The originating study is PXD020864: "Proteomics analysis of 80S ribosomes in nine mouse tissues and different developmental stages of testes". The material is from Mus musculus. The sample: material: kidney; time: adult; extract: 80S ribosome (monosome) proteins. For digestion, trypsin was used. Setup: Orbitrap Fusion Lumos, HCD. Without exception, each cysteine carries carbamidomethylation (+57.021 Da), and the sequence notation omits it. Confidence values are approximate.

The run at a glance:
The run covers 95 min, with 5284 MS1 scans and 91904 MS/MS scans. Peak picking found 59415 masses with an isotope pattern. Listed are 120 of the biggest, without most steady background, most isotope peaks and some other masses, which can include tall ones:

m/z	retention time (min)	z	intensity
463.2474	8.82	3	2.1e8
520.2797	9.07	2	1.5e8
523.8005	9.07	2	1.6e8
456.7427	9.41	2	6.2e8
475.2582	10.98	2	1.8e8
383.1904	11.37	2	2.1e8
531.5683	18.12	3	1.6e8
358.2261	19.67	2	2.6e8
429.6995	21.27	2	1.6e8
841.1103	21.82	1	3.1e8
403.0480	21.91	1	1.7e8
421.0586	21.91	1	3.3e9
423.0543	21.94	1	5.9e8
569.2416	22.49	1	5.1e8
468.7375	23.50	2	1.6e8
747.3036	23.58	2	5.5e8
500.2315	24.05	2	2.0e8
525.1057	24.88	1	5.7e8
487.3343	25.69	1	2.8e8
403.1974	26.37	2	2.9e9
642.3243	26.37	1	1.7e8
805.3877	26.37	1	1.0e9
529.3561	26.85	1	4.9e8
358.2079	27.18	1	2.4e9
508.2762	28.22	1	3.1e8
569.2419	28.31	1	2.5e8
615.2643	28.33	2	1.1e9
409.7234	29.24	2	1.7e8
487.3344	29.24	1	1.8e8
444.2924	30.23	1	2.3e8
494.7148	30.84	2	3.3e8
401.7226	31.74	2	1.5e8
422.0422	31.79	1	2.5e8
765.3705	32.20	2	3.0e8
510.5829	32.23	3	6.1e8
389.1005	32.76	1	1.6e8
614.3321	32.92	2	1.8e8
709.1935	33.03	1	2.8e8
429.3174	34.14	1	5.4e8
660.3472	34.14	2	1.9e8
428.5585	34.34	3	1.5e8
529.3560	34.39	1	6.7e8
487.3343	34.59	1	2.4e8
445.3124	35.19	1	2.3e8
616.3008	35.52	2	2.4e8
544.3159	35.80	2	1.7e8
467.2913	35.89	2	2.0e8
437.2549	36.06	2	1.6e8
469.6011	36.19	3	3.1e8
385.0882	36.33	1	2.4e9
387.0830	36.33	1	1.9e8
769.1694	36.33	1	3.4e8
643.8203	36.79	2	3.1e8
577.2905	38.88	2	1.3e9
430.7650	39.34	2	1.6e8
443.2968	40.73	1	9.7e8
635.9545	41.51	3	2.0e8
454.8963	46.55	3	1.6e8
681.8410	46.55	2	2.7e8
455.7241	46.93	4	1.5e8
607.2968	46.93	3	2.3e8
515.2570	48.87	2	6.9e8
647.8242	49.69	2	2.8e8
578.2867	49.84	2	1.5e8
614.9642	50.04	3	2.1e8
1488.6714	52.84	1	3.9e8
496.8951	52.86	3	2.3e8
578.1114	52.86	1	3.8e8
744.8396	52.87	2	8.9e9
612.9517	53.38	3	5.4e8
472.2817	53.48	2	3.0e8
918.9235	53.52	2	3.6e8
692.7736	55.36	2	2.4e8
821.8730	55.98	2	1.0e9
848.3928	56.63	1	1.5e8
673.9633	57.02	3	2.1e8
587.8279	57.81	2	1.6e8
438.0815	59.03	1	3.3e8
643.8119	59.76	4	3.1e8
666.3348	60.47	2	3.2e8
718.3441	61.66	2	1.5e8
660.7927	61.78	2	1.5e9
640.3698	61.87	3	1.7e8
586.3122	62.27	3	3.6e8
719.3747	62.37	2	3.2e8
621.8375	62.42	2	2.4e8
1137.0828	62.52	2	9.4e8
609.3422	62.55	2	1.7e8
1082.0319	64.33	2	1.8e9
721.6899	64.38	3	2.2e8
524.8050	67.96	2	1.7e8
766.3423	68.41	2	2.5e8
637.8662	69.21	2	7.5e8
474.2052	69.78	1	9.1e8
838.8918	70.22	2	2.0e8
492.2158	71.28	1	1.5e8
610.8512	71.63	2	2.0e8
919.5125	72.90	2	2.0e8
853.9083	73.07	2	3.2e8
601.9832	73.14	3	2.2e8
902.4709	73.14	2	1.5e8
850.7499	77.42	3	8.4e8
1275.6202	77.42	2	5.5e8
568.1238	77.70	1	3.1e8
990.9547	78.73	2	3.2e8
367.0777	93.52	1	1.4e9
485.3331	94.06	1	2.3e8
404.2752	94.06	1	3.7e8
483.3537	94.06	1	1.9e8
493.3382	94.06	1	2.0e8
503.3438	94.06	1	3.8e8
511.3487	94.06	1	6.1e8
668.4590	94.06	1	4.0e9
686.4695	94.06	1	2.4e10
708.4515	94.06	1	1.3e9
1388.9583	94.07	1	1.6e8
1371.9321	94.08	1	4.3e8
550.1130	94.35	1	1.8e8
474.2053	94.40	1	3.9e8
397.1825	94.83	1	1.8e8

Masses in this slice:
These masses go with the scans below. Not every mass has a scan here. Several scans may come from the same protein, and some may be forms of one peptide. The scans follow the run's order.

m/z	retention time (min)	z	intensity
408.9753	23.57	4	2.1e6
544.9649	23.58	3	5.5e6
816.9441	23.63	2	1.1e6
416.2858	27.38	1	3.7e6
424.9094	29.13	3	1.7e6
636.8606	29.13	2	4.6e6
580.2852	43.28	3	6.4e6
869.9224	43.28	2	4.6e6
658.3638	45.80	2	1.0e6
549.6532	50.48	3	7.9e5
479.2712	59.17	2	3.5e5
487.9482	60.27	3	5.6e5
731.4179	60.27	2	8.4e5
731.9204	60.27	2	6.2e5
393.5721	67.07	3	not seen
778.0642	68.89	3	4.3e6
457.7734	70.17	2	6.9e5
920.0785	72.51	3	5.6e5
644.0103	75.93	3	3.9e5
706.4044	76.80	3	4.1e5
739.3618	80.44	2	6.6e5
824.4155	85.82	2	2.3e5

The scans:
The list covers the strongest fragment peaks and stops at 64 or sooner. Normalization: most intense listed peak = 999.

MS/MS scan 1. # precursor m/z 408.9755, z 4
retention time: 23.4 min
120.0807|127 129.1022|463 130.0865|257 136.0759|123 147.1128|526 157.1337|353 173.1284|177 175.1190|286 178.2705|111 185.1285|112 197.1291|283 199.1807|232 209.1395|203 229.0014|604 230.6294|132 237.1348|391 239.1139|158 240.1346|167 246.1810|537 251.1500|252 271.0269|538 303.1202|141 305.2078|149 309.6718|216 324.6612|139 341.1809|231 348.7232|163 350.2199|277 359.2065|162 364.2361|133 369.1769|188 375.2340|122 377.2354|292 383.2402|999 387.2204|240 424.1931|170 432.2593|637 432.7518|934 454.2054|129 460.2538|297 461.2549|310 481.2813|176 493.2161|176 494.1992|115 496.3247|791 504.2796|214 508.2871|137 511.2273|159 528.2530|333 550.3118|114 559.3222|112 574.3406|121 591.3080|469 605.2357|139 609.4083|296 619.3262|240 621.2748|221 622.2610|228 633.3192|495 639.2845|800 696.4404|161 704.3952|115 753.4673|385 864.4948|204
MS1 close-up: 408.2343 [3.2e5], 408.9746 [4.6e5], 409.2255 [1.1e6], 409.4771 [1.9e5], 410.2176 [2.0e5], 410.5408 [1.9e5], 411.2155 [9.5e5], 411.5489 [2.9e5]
Peak identities:
147.1128 → y1+ +K
246.1810 → y2+ +V
383.2402 → y3+ +H
496.3247 → y4+ +I
609.4083 → y5+ +L
305.2078 → y5++
696.4404 → y6+ +S
348.7232 → y6++
753.4673 → y7+ +G
377.2354 → y7++
454.2054 → b4+
511.2273 → b5+ +G
639.2845 → b6+ +Q
129.1022 → y1-H2O+
130.0865 → y1-NH3+
864.4948 → y8-NH3+
432.2593 → y8-H2O++
432.7518 → y8-NH3++
493.2161 → b5-H2O+
494.1992 → b5-NH3+
621.2748 → b6-H2O+
622.2610 → b6-NH3+
209.1395 → HV-CO internal
237.1348 → HV internal
239.1139 → TH internal
251.1500 → IH internal
350.2199 → IHV internal
364.2361 → LIH internal
424.1931 → HTGQ internal
Proposed sequence: NTHTGQIQGSLIHVK
Confidence: almost certain, 99%
Runners-up: -
Protein: Acylcarnitine hydrolase (Ces2c, Q91WG0)

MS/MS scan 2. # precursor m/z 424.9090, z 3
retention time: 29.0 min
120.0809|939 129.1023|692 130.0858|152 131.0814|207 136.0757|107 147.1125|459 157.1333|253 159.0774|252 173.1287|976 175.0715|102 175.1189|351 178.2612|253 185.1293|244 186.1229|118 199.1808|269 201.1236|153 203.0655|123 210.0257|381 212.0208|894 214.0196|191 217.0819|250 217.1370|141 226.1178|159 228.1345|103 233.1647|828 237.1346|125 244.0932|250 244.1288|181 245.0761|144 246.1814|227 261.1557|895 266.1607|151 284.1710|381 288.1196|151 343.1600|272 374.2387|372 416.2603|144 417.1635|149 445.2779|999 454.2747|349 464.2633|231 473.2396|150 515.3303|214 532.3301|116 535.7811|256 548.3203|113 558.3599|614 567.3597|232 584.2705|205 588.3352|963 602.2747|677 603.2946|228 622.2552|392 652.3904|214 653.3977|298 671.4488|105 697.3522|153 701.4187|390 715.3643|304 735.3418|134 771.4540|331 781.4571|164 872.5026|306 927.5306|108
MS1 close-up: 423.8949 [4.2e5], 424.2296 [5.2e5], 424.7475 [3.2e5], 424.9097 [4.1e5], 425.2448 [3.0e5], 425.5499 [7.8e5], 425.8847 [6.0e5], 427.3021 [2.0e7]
Peak identities:
147.1125 → y1+ +K
261.1557 → y2+ +N
131.0814 → y2++
374.2387 → y3+ +I
445.2779 → y4+ +A
558.3599 → y5+ +L
671.4488 → y6+ +I
186.1229 → b2+ +GK
473.2396 → b5+ +SEA
602.2747 → b6+ +E
715.3643 → b7+ +I
129.1023 → y1-H2O+
130.0858 → y1-NH3+
244.1288 → y2-NH3+
535.7811 → y10-NH3++
584.2705 → b6-H2O+
697.3522 → b7-H2O+
288.1196 → SEA internal
417.1635 → SEAE internal
Proposed sequence: GKSEAEILAINK
Confidence: almost certain, 99%
Runners-up: -
Protein: Acylcarnitine hydrolase (Ces2c, Q91WG0)
Apparently also in the isolation window: ASDETGFIAVHK (3+), giving b2+ 159.0774, y2+ 284.1710, y4+ 454.2747, y5+ 567.3597, y7+ 771.4540, y8+ 872.5026

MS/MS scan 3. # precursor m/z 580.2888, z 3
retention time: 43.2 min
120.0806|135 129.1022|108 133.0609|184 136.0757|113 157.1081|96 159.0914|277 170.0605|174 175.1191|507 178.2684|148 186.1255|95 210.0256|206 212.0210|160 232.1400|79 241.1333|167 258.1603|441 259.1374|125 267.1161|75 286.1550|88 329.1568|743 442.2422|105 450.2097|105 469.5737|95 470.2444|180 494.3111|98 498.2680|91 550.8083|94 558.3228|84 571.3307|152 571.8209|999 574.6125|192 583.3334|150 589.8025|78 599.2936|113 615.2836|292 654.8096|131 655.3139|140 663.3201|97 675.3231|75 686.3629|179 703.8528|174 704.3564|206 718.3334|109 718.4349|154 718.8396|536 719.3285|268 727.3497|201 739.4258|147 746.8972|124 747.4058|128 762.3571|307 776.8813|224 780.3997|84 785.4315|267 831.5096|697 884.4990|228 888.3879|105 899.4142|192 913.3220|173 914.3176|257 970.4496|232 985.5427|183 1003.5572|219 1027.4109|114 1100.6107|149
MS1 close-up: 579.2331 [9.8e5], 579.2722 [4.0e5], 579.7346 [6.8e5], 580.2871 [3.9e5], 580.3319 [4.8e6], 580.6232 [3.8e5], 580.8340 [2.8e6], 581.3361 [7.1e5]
Peak identities:
175.1191 → y1+ +R
615.2836 → y6+
762.3571 → y7+ +F
899.4142 → y8+ +H
450.2097 → y8++
970.4496 → y9+ +A
599.2936 → y11++ +NI
663.3201 → y12++ +Q
727.3497 → y13++ +Q
776.8813 → y14++ +V
286.1550 → b2+ +WV
157.1081 → y1-H2O+
654.8096 → y12-NH3++
718.8396 → y13-NH3++
258.1603 → a2+
574.6125 → precursor-NH3+++
120.0806 → imm. F
159.0914 → imm. W
655.3139 → y12-NH3++ M+1
Proposed sequence: WVQQNIAHFGGNPDR
Confidence: highly likely, 90%
Runners-up: -
Protein: Acylcarnitine hydrolase (Ces2c, Q91WG0)
Apparently also in the isolation window: RGDLPFVVTR (2+), giving b3+ 329.1568, b4+ 442.2422, b6+ 686.3629, b7+ 785.4315, y7+ 831.5096, b8+ 884.4990, b9+ 985.5427, y9+ 1003.5572

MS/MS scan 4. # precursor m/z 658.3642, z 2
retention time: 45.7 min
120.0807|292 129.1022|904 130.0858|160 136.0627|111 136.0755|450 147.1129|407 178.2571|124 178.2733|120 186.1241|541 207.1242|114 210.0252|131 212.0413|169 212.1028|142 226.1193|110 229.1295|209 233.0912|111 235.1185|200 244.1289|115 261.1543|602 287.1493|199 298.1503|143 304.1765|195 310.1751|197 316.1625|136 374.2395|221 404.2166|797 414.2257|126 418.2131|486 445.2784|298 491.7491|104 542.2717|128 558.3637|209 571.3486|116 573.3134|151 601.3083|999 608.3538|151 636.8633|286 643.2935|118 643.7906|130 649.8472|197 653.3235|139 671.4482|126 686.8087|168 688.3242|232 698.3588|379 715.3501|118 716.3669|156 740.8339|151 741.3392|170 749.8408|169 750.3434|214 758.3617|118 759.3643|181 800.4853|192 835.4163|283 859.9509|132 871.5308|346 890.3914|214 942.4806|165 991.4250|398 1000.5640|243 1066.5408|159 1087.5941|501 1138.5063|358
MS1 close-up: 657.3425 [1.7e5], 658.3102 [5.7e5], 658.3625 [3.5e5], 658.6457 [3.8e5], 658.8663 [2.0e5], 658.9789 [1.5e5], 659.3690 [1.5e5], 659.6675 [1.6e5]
Against scan 2, the neutral mass is about 43.01 Da heavier. Shared peaks include scan 2's y1+, y2+, y3+, y4+, y5+ and y6+. Shifted by that mass: that scan's b2+ to 229.1295, b7+ to 758.3617.
Peak identities:
147.1129 → y1+ +K
261.1543 → y2+ +N
374.2395 → y3+ +I
445.2784 → y4+ +A
558.3637 → y5+ +L
671.4482 → y6+ +I
800.4853 → y7+ +E
871.5308 → y8+ +A
1000.5640 → y9+ +E
1087.5941 → y10+ +S
608.3538 → y11++ +K
229.1295 → b2+ +[Carbamyl]-GK
316.1625 → b3+ +S
758.3617 → b7+
942.4806 → b9+ +LA
129.1022 → y1-H2O+
130.0858 → y1-NH3+
244.1289 → y2-NH3+
212.1028 → b2-NH3+
298.1503 → b3-H2O+
741.3392 → b7-NH3+
649.8472 → precursor-NH3++
Proposed sequence: [Carbamyl]-GKSEAEILAINK
Confidence: more likely than not, 75%
Runners-up: GK[Carbamyl]SEAEILAINK, less likely, 10%
Positional isomers that this scan does not fully resolve.
Protein: Acylcarnitine hydrolase (Ces2c, Q91WG0)

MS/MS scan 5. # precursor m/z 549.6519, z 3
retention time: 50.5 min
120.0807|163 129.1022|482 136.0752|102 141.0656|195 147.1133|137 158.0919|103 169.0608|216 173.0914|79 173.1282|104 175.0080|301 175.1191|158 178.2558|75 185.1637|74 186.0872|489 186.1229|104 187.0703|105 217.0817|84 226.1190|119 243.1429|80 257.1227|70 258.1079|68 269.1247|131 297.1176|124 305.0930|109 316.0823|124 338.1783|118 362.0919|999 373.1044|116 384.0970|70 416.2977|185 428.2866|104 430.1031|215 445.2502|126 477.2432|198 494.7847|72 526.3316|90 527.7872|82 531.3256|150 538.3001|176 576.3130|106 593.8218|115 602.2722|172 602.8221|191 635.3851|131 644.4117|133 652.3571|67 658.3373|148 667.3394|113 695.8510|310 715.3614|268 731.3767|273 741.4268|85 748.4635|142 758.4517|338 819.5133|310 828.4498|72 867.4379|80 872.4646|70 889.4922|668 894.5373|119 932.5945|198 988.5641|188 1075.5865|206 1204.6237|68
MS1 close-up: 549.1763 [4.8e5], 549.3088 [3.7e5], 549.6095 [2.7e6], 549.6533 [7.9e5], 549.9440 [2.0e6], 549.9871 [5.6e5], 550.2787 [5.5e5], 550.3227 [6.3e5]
Against scan 2, this peptide measures about 374.23 Da heavier. The peaks in common include that scan's b2+, b6+, b7+ and y1+. Moved by the same mass: scan 2's y2+ to 635.3851 (y5+ here), y3+ to 748.4635 (y6+ here), y4+ to 819.5133 (y7+ here), y5+ to 932.5945 (y8+ here).
Peak identities:
147.1133 → y1+ +K
635.3851 → y5+
748.4635 → y6+ +I
819.5133 → y7+ +A
932.5945 → y8+ +L
186.1229 → b2+ +GK
602.2722 → b6+
715.3614 → b7+ +I
828.4498 → b8+ +L
129.1022 → y1-H2O+
120.0807 → imm. F
Proposed sequence: GKSEAEILAINKVFK
Confidence: almost certain, 99%
Runners-up: -
Protein: Acylcarnitine hydrolase (Ces2c, Q91WG0)
Apparently also in the isolation window: ANAGEESVMNLDKLR (3+), giving y1+ 175.1191, b2+ 186.0872, b3+ 257.1227, y3+ 416.2977, y4+ 531.3256, y5+ 644.4117, y6+ 758.4517, y7+ 889.4922, y8+ 988.5641, y9+ 1075.5865

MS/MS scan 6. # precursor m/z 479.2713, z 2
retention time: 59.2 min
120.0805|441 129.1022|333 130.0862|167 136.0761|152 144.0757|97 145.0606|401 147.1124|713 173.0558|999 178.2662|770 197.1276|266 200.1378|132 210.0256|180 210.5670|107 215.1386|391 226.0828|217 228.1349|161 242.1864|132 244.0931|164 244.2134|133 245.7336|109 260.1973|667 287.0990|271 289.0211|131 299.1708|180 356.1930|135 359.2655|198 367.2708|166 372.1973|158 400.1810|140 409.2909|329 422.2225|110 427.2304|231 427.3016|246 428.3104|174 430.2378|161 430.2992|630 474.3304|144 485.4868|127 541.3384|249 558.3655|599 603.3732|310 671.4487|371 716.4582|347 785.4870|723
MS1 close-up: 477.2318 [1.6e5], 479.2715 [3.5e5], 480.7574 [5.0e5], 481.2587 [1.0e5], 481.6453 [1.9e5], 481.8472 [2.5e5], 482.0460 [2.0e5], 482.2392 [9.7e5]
Peak identities:
147.1124 → y1+ +K
260.1973 → y2+ +L
359.2655 → y3+ +V
430.2992 → y4+ +A
558.3655 → y5+ +Q
671.4487 → y6+ +L
785.4870 → y7+ +N
173.0558 → b1+ +[Carbamyl]-E
287.0990 → b2+ +N
400.1810 → b3+ +L
129.1022 → y1-H2O+
130.0862 → y1-NH3+
242.1864 → y2-H2O+
541.3384 → y5-NH3+
145.0606 → a1+
200.1378 → NL-CO internal
228.1349 → NL internal
299.1708 → QAV internal
356.1930 → NLQ internal
427.2304 → NLQA internal
Proposed sequence: [Carbamyl]-ENLQAVLK
Confidence: highly likely, 90%
Runners-up: -
Protein: Acylcarnitine hydrolase (Ces2c, Q91WG0)

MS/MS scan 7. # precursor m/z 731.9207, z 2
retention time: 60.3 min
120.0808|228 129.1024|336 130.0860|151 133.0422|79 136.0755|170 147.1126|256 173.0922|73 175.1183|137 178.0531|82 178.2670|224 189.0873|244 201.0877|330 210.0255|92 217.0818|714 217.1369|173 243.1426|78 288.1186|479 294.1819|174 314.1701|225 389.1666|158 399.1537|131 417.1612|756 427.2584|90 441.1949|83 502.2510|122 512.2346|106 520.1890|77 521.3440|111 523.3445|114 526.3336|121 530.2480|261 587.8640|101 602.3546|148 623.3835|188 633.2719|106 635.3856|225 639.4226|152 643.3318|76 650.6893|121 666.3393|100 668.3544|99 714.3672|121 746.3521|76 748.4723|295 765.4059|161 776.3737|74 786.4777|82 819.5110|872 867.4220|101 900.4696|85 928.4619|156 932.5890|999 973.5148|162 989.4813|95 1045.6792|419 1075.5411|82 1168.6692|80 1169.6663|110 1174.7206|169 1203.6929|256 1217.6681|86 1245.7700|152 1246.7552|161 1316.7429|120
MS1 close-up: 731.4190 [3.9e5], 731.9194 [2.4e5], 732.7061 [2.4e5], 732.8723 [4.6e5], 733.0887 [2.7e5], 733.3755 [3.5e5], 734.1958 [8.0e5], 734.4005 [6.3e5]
Peak identities:
147.1126 → y1+ +K
294.1819 → y2+ +F
521.3440 → y4+ +KV
635.3856 → y5+ +N
748.4723 → y6+ +I
819.5110 → y7+ +A
932.5890 → y8+ +L
1045.6792 → y9+ +I
523.3445 → y9++
1174.7206 → y10+ +E
587.8640 → y10++
1245.7700 → y11+ +A
623.3835 → y11++
217.0818 → b2+ +SE
288.1186 → b3+ +A
417.1612 → b4+ +E
530.2480 → b5+ +I
643.3318 → b6+ +L
714.3672 → b7+ +A
1168.6692 → b11+
129.1024 → y1-H2O+
130.0860 → y1-NH3+
399.1537 → b4-H2O+
512.2346 → b5-H2O+
189.0873 → a2+
389.1666 → a4+
502.2510 → a5+
173.0922 → EA-CO internal
201.0877 → EA internal
314.1701 → AEI internal
427.2584 → AEIL internal
120.0808 → imm. F
1169.6663 → b11+ M+1
Proposed sequence: SEAEILAINKVFK at M+1
Confidence: almost certain, 99%
Runners-up: -
Protein: Acylcarnitine hydrolase (Ces2c, Q91WG0)

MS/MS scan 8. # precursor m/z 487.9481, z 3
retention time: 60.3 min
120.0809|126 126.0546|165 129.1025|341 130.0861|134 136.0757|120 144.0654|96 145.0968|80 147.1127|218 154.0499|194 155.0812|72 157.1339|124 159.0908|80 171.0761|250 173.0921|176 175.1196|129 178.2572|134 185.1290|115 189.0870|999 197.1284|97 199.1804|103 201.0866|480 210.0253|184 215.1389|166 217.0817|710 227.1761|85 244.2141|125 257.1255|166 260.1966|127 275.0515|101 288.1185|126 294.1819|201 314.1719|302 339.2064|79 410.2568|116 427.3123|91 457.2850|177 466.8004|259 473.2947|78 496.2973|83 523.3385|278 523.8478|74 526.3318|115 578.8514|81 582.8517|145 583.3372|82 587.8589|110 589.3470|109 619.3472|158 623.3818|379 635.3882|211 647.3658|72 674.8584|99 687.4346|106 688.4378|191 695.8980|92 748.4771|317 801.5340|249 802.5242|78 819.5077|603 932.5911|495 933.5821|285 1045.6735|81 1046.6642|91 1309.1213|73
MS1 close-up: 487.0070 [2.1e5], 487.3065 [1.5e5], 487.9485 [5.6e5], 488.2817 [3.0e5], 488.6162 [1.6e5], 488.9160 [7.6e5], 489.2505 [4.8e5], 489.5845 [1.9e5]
Compared with scan 5, the neutral mass is about 185.11 Da lighter. Shared peaks include that scan's y1+, y5+, y6+, y7+ and y8+.
Peak identities:
147.1127 → y1+ +K
294.1819 → y2+ +F
197.1284 → y3++ +V
635.3882 → y5+ +NK
748.4771 → y6+ +I
819.5077 → y7+ +A
410.2568 → y7++
932.5911 → y8+ +L
466.8004 → y8++
1045.6735 → y9+ +I
523.3385 → y9++
587.8589 → y10++ +E
623.3818 → y11++ +A
217.0817 → b2+ +SE
288.1185 → b3+ +A
129.1025 → y1-H2O+
130.0861 → y1-NH3+
578.8514 → y10-H2O++
189.0870 → a2+
157.1339 → LA-CO internal
173.0921 → EA-CO internal
185.1290 → LA internal
199.1804 → IL-CO internal
201.0866 → EA internal
227.1761 → IL internal
314.1719 → AEI internal
120.0809 → imm. F
Proposed sequence: SEAEILAINKVFK
Confidence: almost certain, 99%
Runners-up: -
Protein: Acylcarnitine hydrolase (Ces2c, Q91WG0)

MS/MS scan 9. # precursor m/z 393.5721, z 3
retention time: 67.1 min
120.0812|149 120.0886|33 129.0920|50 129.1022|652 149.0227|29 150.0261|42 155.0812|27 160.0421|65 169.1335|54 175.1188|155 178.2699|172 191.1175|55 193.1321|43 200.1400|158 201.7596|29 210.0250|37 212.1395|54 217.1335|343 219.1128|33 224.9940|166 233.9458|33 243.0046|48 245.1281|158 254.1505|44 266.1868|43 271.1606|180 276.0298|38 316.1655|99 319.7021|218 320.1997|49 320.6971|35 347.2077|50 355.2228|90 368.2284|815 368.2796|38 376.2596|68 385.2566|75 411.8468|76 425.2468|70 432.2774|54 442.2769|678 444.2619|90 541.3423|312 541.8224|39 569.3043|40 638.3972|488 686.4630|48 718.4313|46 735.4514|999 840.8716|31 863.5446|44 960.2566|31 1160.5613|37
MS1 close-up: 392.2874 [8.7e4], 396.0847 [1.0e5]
Peak identities:
175.1188 → y1+ +R
385.2566 → y3+ +PL
193.1321 → y3++
442.2769 → y4+ +G
541.3423 → y5+ +V
638.3972 → y6+ +P
319.7021 → y6++
735.4514 → y7+ +P
368.2284 → y7++
863.5446 → y8+ +K
432.2774 → y8++
245.1281 → b2+ +PF
316.1655 → b3+ +A
444.2619 → b4+ +K
271.1606 → b5++ +P
425.2468 → y4-NH3+
718.4313 → y7-NH3+
217.1335 → a2+
155.0812 → GP internal
191.1175 → FA-CO internal
200.1400 → AK internal
219.1128 → FA internal
254.1505 → PVG internal
347.2077 → FAK internal
120.0812 → imm. F
Proposed sequence: PFAKPPVGPLR
Confidence: almost certain, 99%
Runners-up: -
Protein: Acylcarnitine hydrolase (Ces2c, Q91WG0) (or a close relative)

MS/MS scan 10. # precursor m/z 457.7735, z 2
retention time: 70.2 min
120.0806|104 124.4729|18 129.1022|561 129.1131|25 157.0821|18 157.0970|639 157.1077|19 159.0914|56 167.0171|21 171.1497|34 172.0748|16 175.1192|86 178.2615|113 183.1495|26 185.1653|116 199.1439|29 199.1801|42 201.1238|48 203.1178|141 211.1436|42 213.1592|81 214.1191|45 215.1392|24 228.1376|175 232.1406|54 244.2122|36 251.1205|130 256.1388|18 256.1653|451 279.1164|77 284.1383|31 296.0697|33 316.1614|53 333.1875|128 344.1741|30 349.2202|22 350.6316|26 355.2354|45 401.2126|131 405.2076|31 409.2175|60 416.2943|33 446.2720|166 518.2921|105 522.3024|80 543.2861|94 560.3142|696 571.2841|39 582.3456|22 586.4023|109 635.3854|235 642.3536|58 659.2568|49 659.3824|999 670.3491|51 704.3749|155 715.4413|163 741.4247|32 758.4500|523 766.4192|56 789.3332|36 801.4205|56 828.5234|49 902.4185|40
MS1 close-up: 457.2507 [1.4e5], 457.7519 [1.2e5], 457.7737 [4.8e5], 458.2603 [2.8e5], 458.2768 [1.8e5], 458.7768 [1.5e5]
Peak identities:
175.1192 → y1+ +R
232.1406 → y2+ +G
333.1875 → y3+ +T
446.2720 → y4+ +L
560.3142 → y5+ +N
659.3824 → y6+ +V
758.4500 → y7+ +V
157.0970 → b1+ +[Carbamyl]-I
256.1653 → b2+ +V
355.2354 → b3+ +V
157.1077 → y1-H2O+
316.1614 → y3-NH3+
543.2861 → y5-NH3+
642.3536 → y6-NH3+
741.4247 → y7-NH3+
129.1022 → a1+
171.1497 → VV-CO internal
199.1439 → VV internal
214.1191 → VN internal
215.1392 → LT internal
129.1131 → imm. R
Proposed sequence: [Carbamyl]-IVVNLTGR
Confidence: highly likely, 90%
Runners-up: -
Protein: Small ribosomal subunit protein uS8 (Rps15a, P62245)

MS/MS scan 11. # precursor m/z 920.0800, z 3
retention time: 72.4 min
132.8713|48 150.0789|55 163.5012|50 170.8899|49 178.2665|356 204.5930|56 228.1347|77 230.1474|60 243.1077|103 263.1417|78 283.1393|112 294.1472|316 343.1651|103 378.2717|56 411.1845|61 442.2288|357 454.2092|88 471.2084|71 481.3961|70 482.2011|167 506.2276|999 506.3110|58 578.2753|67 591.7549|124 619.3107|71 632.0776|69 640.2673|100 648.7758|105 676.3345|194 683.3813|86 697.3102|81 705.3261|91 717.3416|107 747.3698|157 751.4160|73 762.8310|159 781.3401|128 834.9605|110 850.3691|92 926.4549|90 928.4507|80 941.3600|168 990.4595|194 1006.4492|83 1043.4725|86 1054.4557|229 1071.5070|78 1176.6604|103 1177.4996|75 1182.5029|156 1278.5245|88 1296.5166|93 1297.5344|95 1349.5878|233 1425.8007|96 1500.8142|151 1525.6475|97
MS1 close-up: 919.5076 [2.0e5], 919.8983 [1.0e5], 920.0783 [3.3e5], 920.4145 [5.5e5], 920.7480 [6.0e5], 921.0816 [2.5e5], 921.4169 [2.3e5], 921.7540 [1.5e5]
Peak identities:
294.1472 → y2+ +M[Oxidation]K
506.2276 → y4+ +PD
619.3107 → y5+ +L
676.3345 → y6+ +G
747.3698 → y7+ +A
990.4595 → y9+ +NE
482.2011 → b5+
941.3600 → b9+
1054.4557 → b10+ +L
1182.5029 → b11+ +Q
591.7549 → b11++
648.7758 → b12++ +N
705.3261 → b13++ +L
762.8310 → b14++ +D
1006.4492 → b18++
442.2288 → y4-CH4SO+
926.4549 → y9-CH4SO+
1278.5245 → b12-H2O+
640.2673 → b12-NH3++
228.1347 → NL internal
243.1077 → QN internal
Proposed sequence: DGTAHPAMCLQNLDMLNEAGLPDM[Oxidation]K
Confidence: almost certain, 99%
Runners-up: -
Protein: Acylcarnitine hydrolase (Ces2c, Q91WG0)

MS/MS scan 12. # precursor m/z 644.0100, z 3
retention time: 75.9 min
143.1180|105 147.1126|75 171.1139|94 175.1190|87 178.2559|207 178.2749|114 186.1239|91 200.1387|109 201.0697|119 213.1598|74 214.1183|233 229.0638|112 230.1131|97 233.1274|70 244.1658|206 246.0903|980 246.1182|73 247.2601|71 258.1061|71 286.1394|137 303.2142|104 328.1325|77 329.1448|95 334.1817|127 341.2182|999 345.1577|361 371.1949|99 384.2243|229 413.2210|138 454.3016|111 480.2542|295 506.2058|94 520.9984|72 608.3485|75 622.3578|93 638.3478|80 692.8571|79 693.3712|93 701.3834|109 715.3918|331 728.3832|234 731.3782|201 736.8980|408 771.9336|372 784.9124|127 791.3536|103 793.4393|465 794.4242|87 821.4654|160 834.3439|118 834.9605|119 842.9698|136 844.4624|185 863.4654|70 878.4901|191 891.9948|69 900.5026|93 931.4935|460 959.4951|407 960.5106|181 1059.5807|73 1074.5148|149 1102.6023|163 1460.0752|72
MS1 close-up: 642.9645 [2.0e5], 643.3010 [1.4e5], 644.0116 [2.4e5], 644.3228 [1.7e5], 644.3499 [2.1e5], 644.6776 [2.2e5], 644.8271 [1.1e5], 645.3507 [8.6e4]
Peak identities:
175.1190 → y1+ +R
303.2142 → y2+ +K
731.3782 → y6+
844.4624 → y7+ +I
931.4935 → y8+ +S
1102.6023 → y9+ +K[Carbamyl]
608.3485 → y10++ +L
701.3834 → y12++ +DA
736.8980 → y13++ +A
793.4393 → y14++ +L
842.9698 → y15++ +V
246.0903 → b2+ +MN
345.1577 → b3+ +V
692.8571 → y12-NH3++
728.3832 → y13-NH3++
784.9124 → y14-NH3++
229.0638 → b2-NH3+
328.1325 → b3-NH3+
258.1061 → ADA internal
371.1949 → LADA internal
Proposed sequence: MNVLADALK[Carbamyl]SINNAEKR
Confidence: highly likely, 85%
Runners-up: -
Protein: Small ribosomal subunit protein uS8 (Rps15a, P62245)

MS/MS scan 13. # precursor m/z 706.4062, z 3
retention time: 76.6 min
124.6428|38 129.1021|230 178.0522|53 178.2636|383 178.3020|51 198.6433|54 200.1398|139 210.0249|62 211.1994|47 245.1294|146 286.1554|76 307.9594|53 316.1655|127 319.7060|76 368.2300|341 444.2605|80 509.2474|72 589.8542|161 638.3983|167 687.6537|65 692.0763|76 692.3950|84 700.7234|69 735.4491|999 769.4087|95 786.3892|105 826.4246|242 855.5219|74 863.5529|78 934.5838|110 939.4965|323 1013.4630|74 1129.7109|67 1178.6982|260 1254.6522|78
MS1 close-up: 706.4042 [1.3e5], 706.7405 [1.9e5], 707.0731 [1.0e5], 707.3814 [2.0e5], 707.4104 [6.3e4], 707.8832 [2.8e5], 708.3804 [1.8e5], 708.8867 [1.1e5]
Peak identities:
638.3983 → y6+
319.7060 → y6++
735.4491 → y7+ +P
368.2300 → y7++
863.5529 → y8+ +K
934.5838 → y9+ +A
1178.6982 → y11+ +PF
589.8542 → y11++
855.5219 → y16++
509.2474 → b5+
769.4087 → b7+ +FL
826.4246 → b8+ +G
939.4965 → b9+ +I
1254.6522 → b12+ +PFA
700.7234 → precursor-NH3+++
200.1398 → AK internal
245.1294 → PF internal
316.1655 → PFA internal
444.2605 → PFAK internal
Proposed sequence: [Carbamyl]-AGVHTFLGIPFAKPPVGPLR
Confidence: less likely, 30%
Runners-up: -
Protein: Acylcarnitine hydrolase (Ces2c, Q91WG0), if the peptide is right

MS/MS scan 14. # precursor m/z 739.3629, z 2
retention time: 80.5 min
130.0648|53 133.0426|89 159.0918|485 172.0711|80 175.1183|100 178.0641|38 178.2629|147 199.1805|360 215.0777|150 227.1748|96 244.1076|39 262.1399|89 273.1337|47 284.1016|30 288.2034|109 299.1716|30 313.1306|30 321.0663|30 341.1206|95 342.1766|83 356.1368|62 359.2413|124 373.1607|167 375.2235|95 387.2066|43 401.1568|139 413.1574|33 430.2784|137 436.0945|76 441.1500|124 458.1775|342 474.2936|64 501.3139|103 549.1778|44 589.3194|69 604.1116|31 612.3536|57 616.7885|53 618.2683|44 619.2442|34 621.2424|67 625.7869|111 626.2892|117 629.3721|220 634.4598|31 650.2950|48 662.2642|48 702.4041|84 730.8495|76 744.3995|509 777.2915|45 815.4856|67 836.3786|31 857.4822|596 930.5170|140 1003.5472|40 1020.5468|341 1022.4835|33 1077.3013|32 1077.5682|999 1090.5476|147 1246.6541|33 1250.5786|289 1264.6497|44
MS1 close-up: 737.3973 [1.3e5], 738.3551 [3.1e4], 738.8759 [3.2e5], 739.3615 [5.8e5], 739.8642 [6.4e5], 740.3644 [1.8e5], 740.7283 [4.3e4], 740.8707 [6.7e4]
Peak identities:
175.1183 → y1+ +R
288.2034 → y2+ +L
359.2413 → y3+ +A
430.2784 → y4+ +A
501.3139 → y5+ +A
629.3721 → y6+ +Q
744.3995 → y7+ +D
857.4822 → y8+ +L
1020.5468 → y9+ +Y
1077.5682 → y10+ +G
215.0777 → b2+ +[Carbamyl]-GN
401.1568 → b3+ +W
458.1775 → b4+ +G
621.2424 → b5+ +Y
441.1500 → b4-NH3+
373.1607 → a3+
730.8495 → precursor-NH3++
244.1076 → WG internal
342.1766 → QAAA internal
159.0918 → imm. W
Proposed sequence: [Carbamyl]-GNWGYLDQAAALR
Confidence: highly likely, 85%
Runners-up: -
Protein: Acylcarnitine hydrolase (Ces2c, Q91WG0)

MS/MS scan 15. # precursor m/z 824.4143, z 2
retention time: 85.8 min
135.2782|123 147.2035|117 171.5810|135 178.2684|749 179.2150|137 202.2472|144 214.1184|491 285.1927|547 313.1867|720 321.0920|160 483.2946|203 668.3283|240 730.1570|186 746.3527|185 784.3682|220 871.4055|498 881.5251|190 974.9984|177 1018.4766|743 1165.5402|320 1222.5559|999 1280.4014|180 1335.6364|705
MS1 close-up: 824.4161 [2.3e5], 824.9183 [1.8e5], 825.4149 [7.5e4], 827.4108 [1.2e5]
Peak identities:
784.3682 → y7+
871.4055 → y8+ +S
1018.4766 → y9+ +F
1165.5402 → y10+ +F
1222.5559 → y11+ +G
1335.6364 → y12+ +L
668.3283 → y12++
214.1184 → b2+ +[Carbamyl]-LG
313.1867 → b3+ +V
483.2946 → b5+ +LG
285.1927 → a3+
Proposed sequence: [Carbamyl]-LGVLGFFSTGDQHAR
Confidence: highly likely, 85%
Runners-up: -
Protein: Acylcarnitine hydrolase (Ces2c, Q91WG0) (or a close relative)

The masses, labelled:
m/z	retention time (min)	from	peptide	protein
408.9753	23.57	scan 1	NTHTGQIQGSLIHVK	Ces2c
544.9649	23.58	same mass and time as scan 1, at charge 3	NTHTGQIQGSLIHVK	Ces2c
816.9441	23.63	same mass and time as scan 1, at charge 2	NTHTGQIQGSLIHVK	Ces2c
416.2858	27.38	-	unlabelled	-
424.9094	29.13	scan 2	GKSEAEILAINK	Ces2c
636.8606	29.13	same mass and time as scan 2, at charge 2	GKSEAEILAINK	Ces2c
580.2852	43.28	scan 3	WVQQNIAHFGGNPDR	Ces2c
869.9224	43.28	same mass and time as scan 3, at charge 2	WVQQNIAHFGGNPDR	Ces2c
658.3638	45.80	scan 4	[Carbamyl]-GKSEAEILAINK (site uncertain)	Ces2c
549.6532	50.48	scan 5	GKSEAEILAINKVFK	Ces2c
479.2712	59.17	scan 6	[Carbamyl]-ENLQAVLK	Ces2c
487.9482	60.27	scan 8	SEAEILAINKVFK	Ces2c
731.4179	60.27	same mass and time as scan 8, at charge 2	SEAEILAINKVFK	Ces2c
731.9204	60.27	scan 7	SEAEILAINKVFK at M+1	Ces2c
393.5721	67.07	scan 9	PFAKPPVGPLR	Ces2c (or a close relative)
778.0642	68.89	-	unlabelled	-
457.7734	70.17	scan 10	[Carbamyl]-IVVNLTGR	Rps15a
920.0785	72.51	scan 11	DGTAHPAMCLQNLDMLNEAGLPDM[Oxidation]K	Ces2c
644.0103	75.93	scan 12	MNVLADALK[Carbamyl]SINNAEKR	Rps15a
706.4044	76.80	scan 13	[Carbamyl]-AGVHTFLGIPFAKPPVGPLR (only a guess)	Ces2c, if the peptide is right
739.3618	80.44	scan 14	[Carbamyl]-GNWGYLDQAAALR	Ces2c
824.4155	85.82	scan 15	[Carbamyl]-LGVLGFFSTGDQHAR	Ces2c (or a close relative)

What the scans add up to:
- Scans 1, 2, 3, 4, 5, 6, 7, 8, 9, 11, 14 and 15: 10 peptides of Acylcarnitine hydrolase (Ces2c, Q91WG0). These scans cover residues 37-51, 64-74, 89-113, 181-223, 296-310 and 368-375 of its 561 residues. 2 of the peptides could also come from a close relative. Scan 13 may belong here too.
- Scans 10 and 12: 2 peptides of Small ribosomal subunit protein uS8 (Rps15a, P62245). These scans cover residues 4-20 and 61-68 of its 130 residues.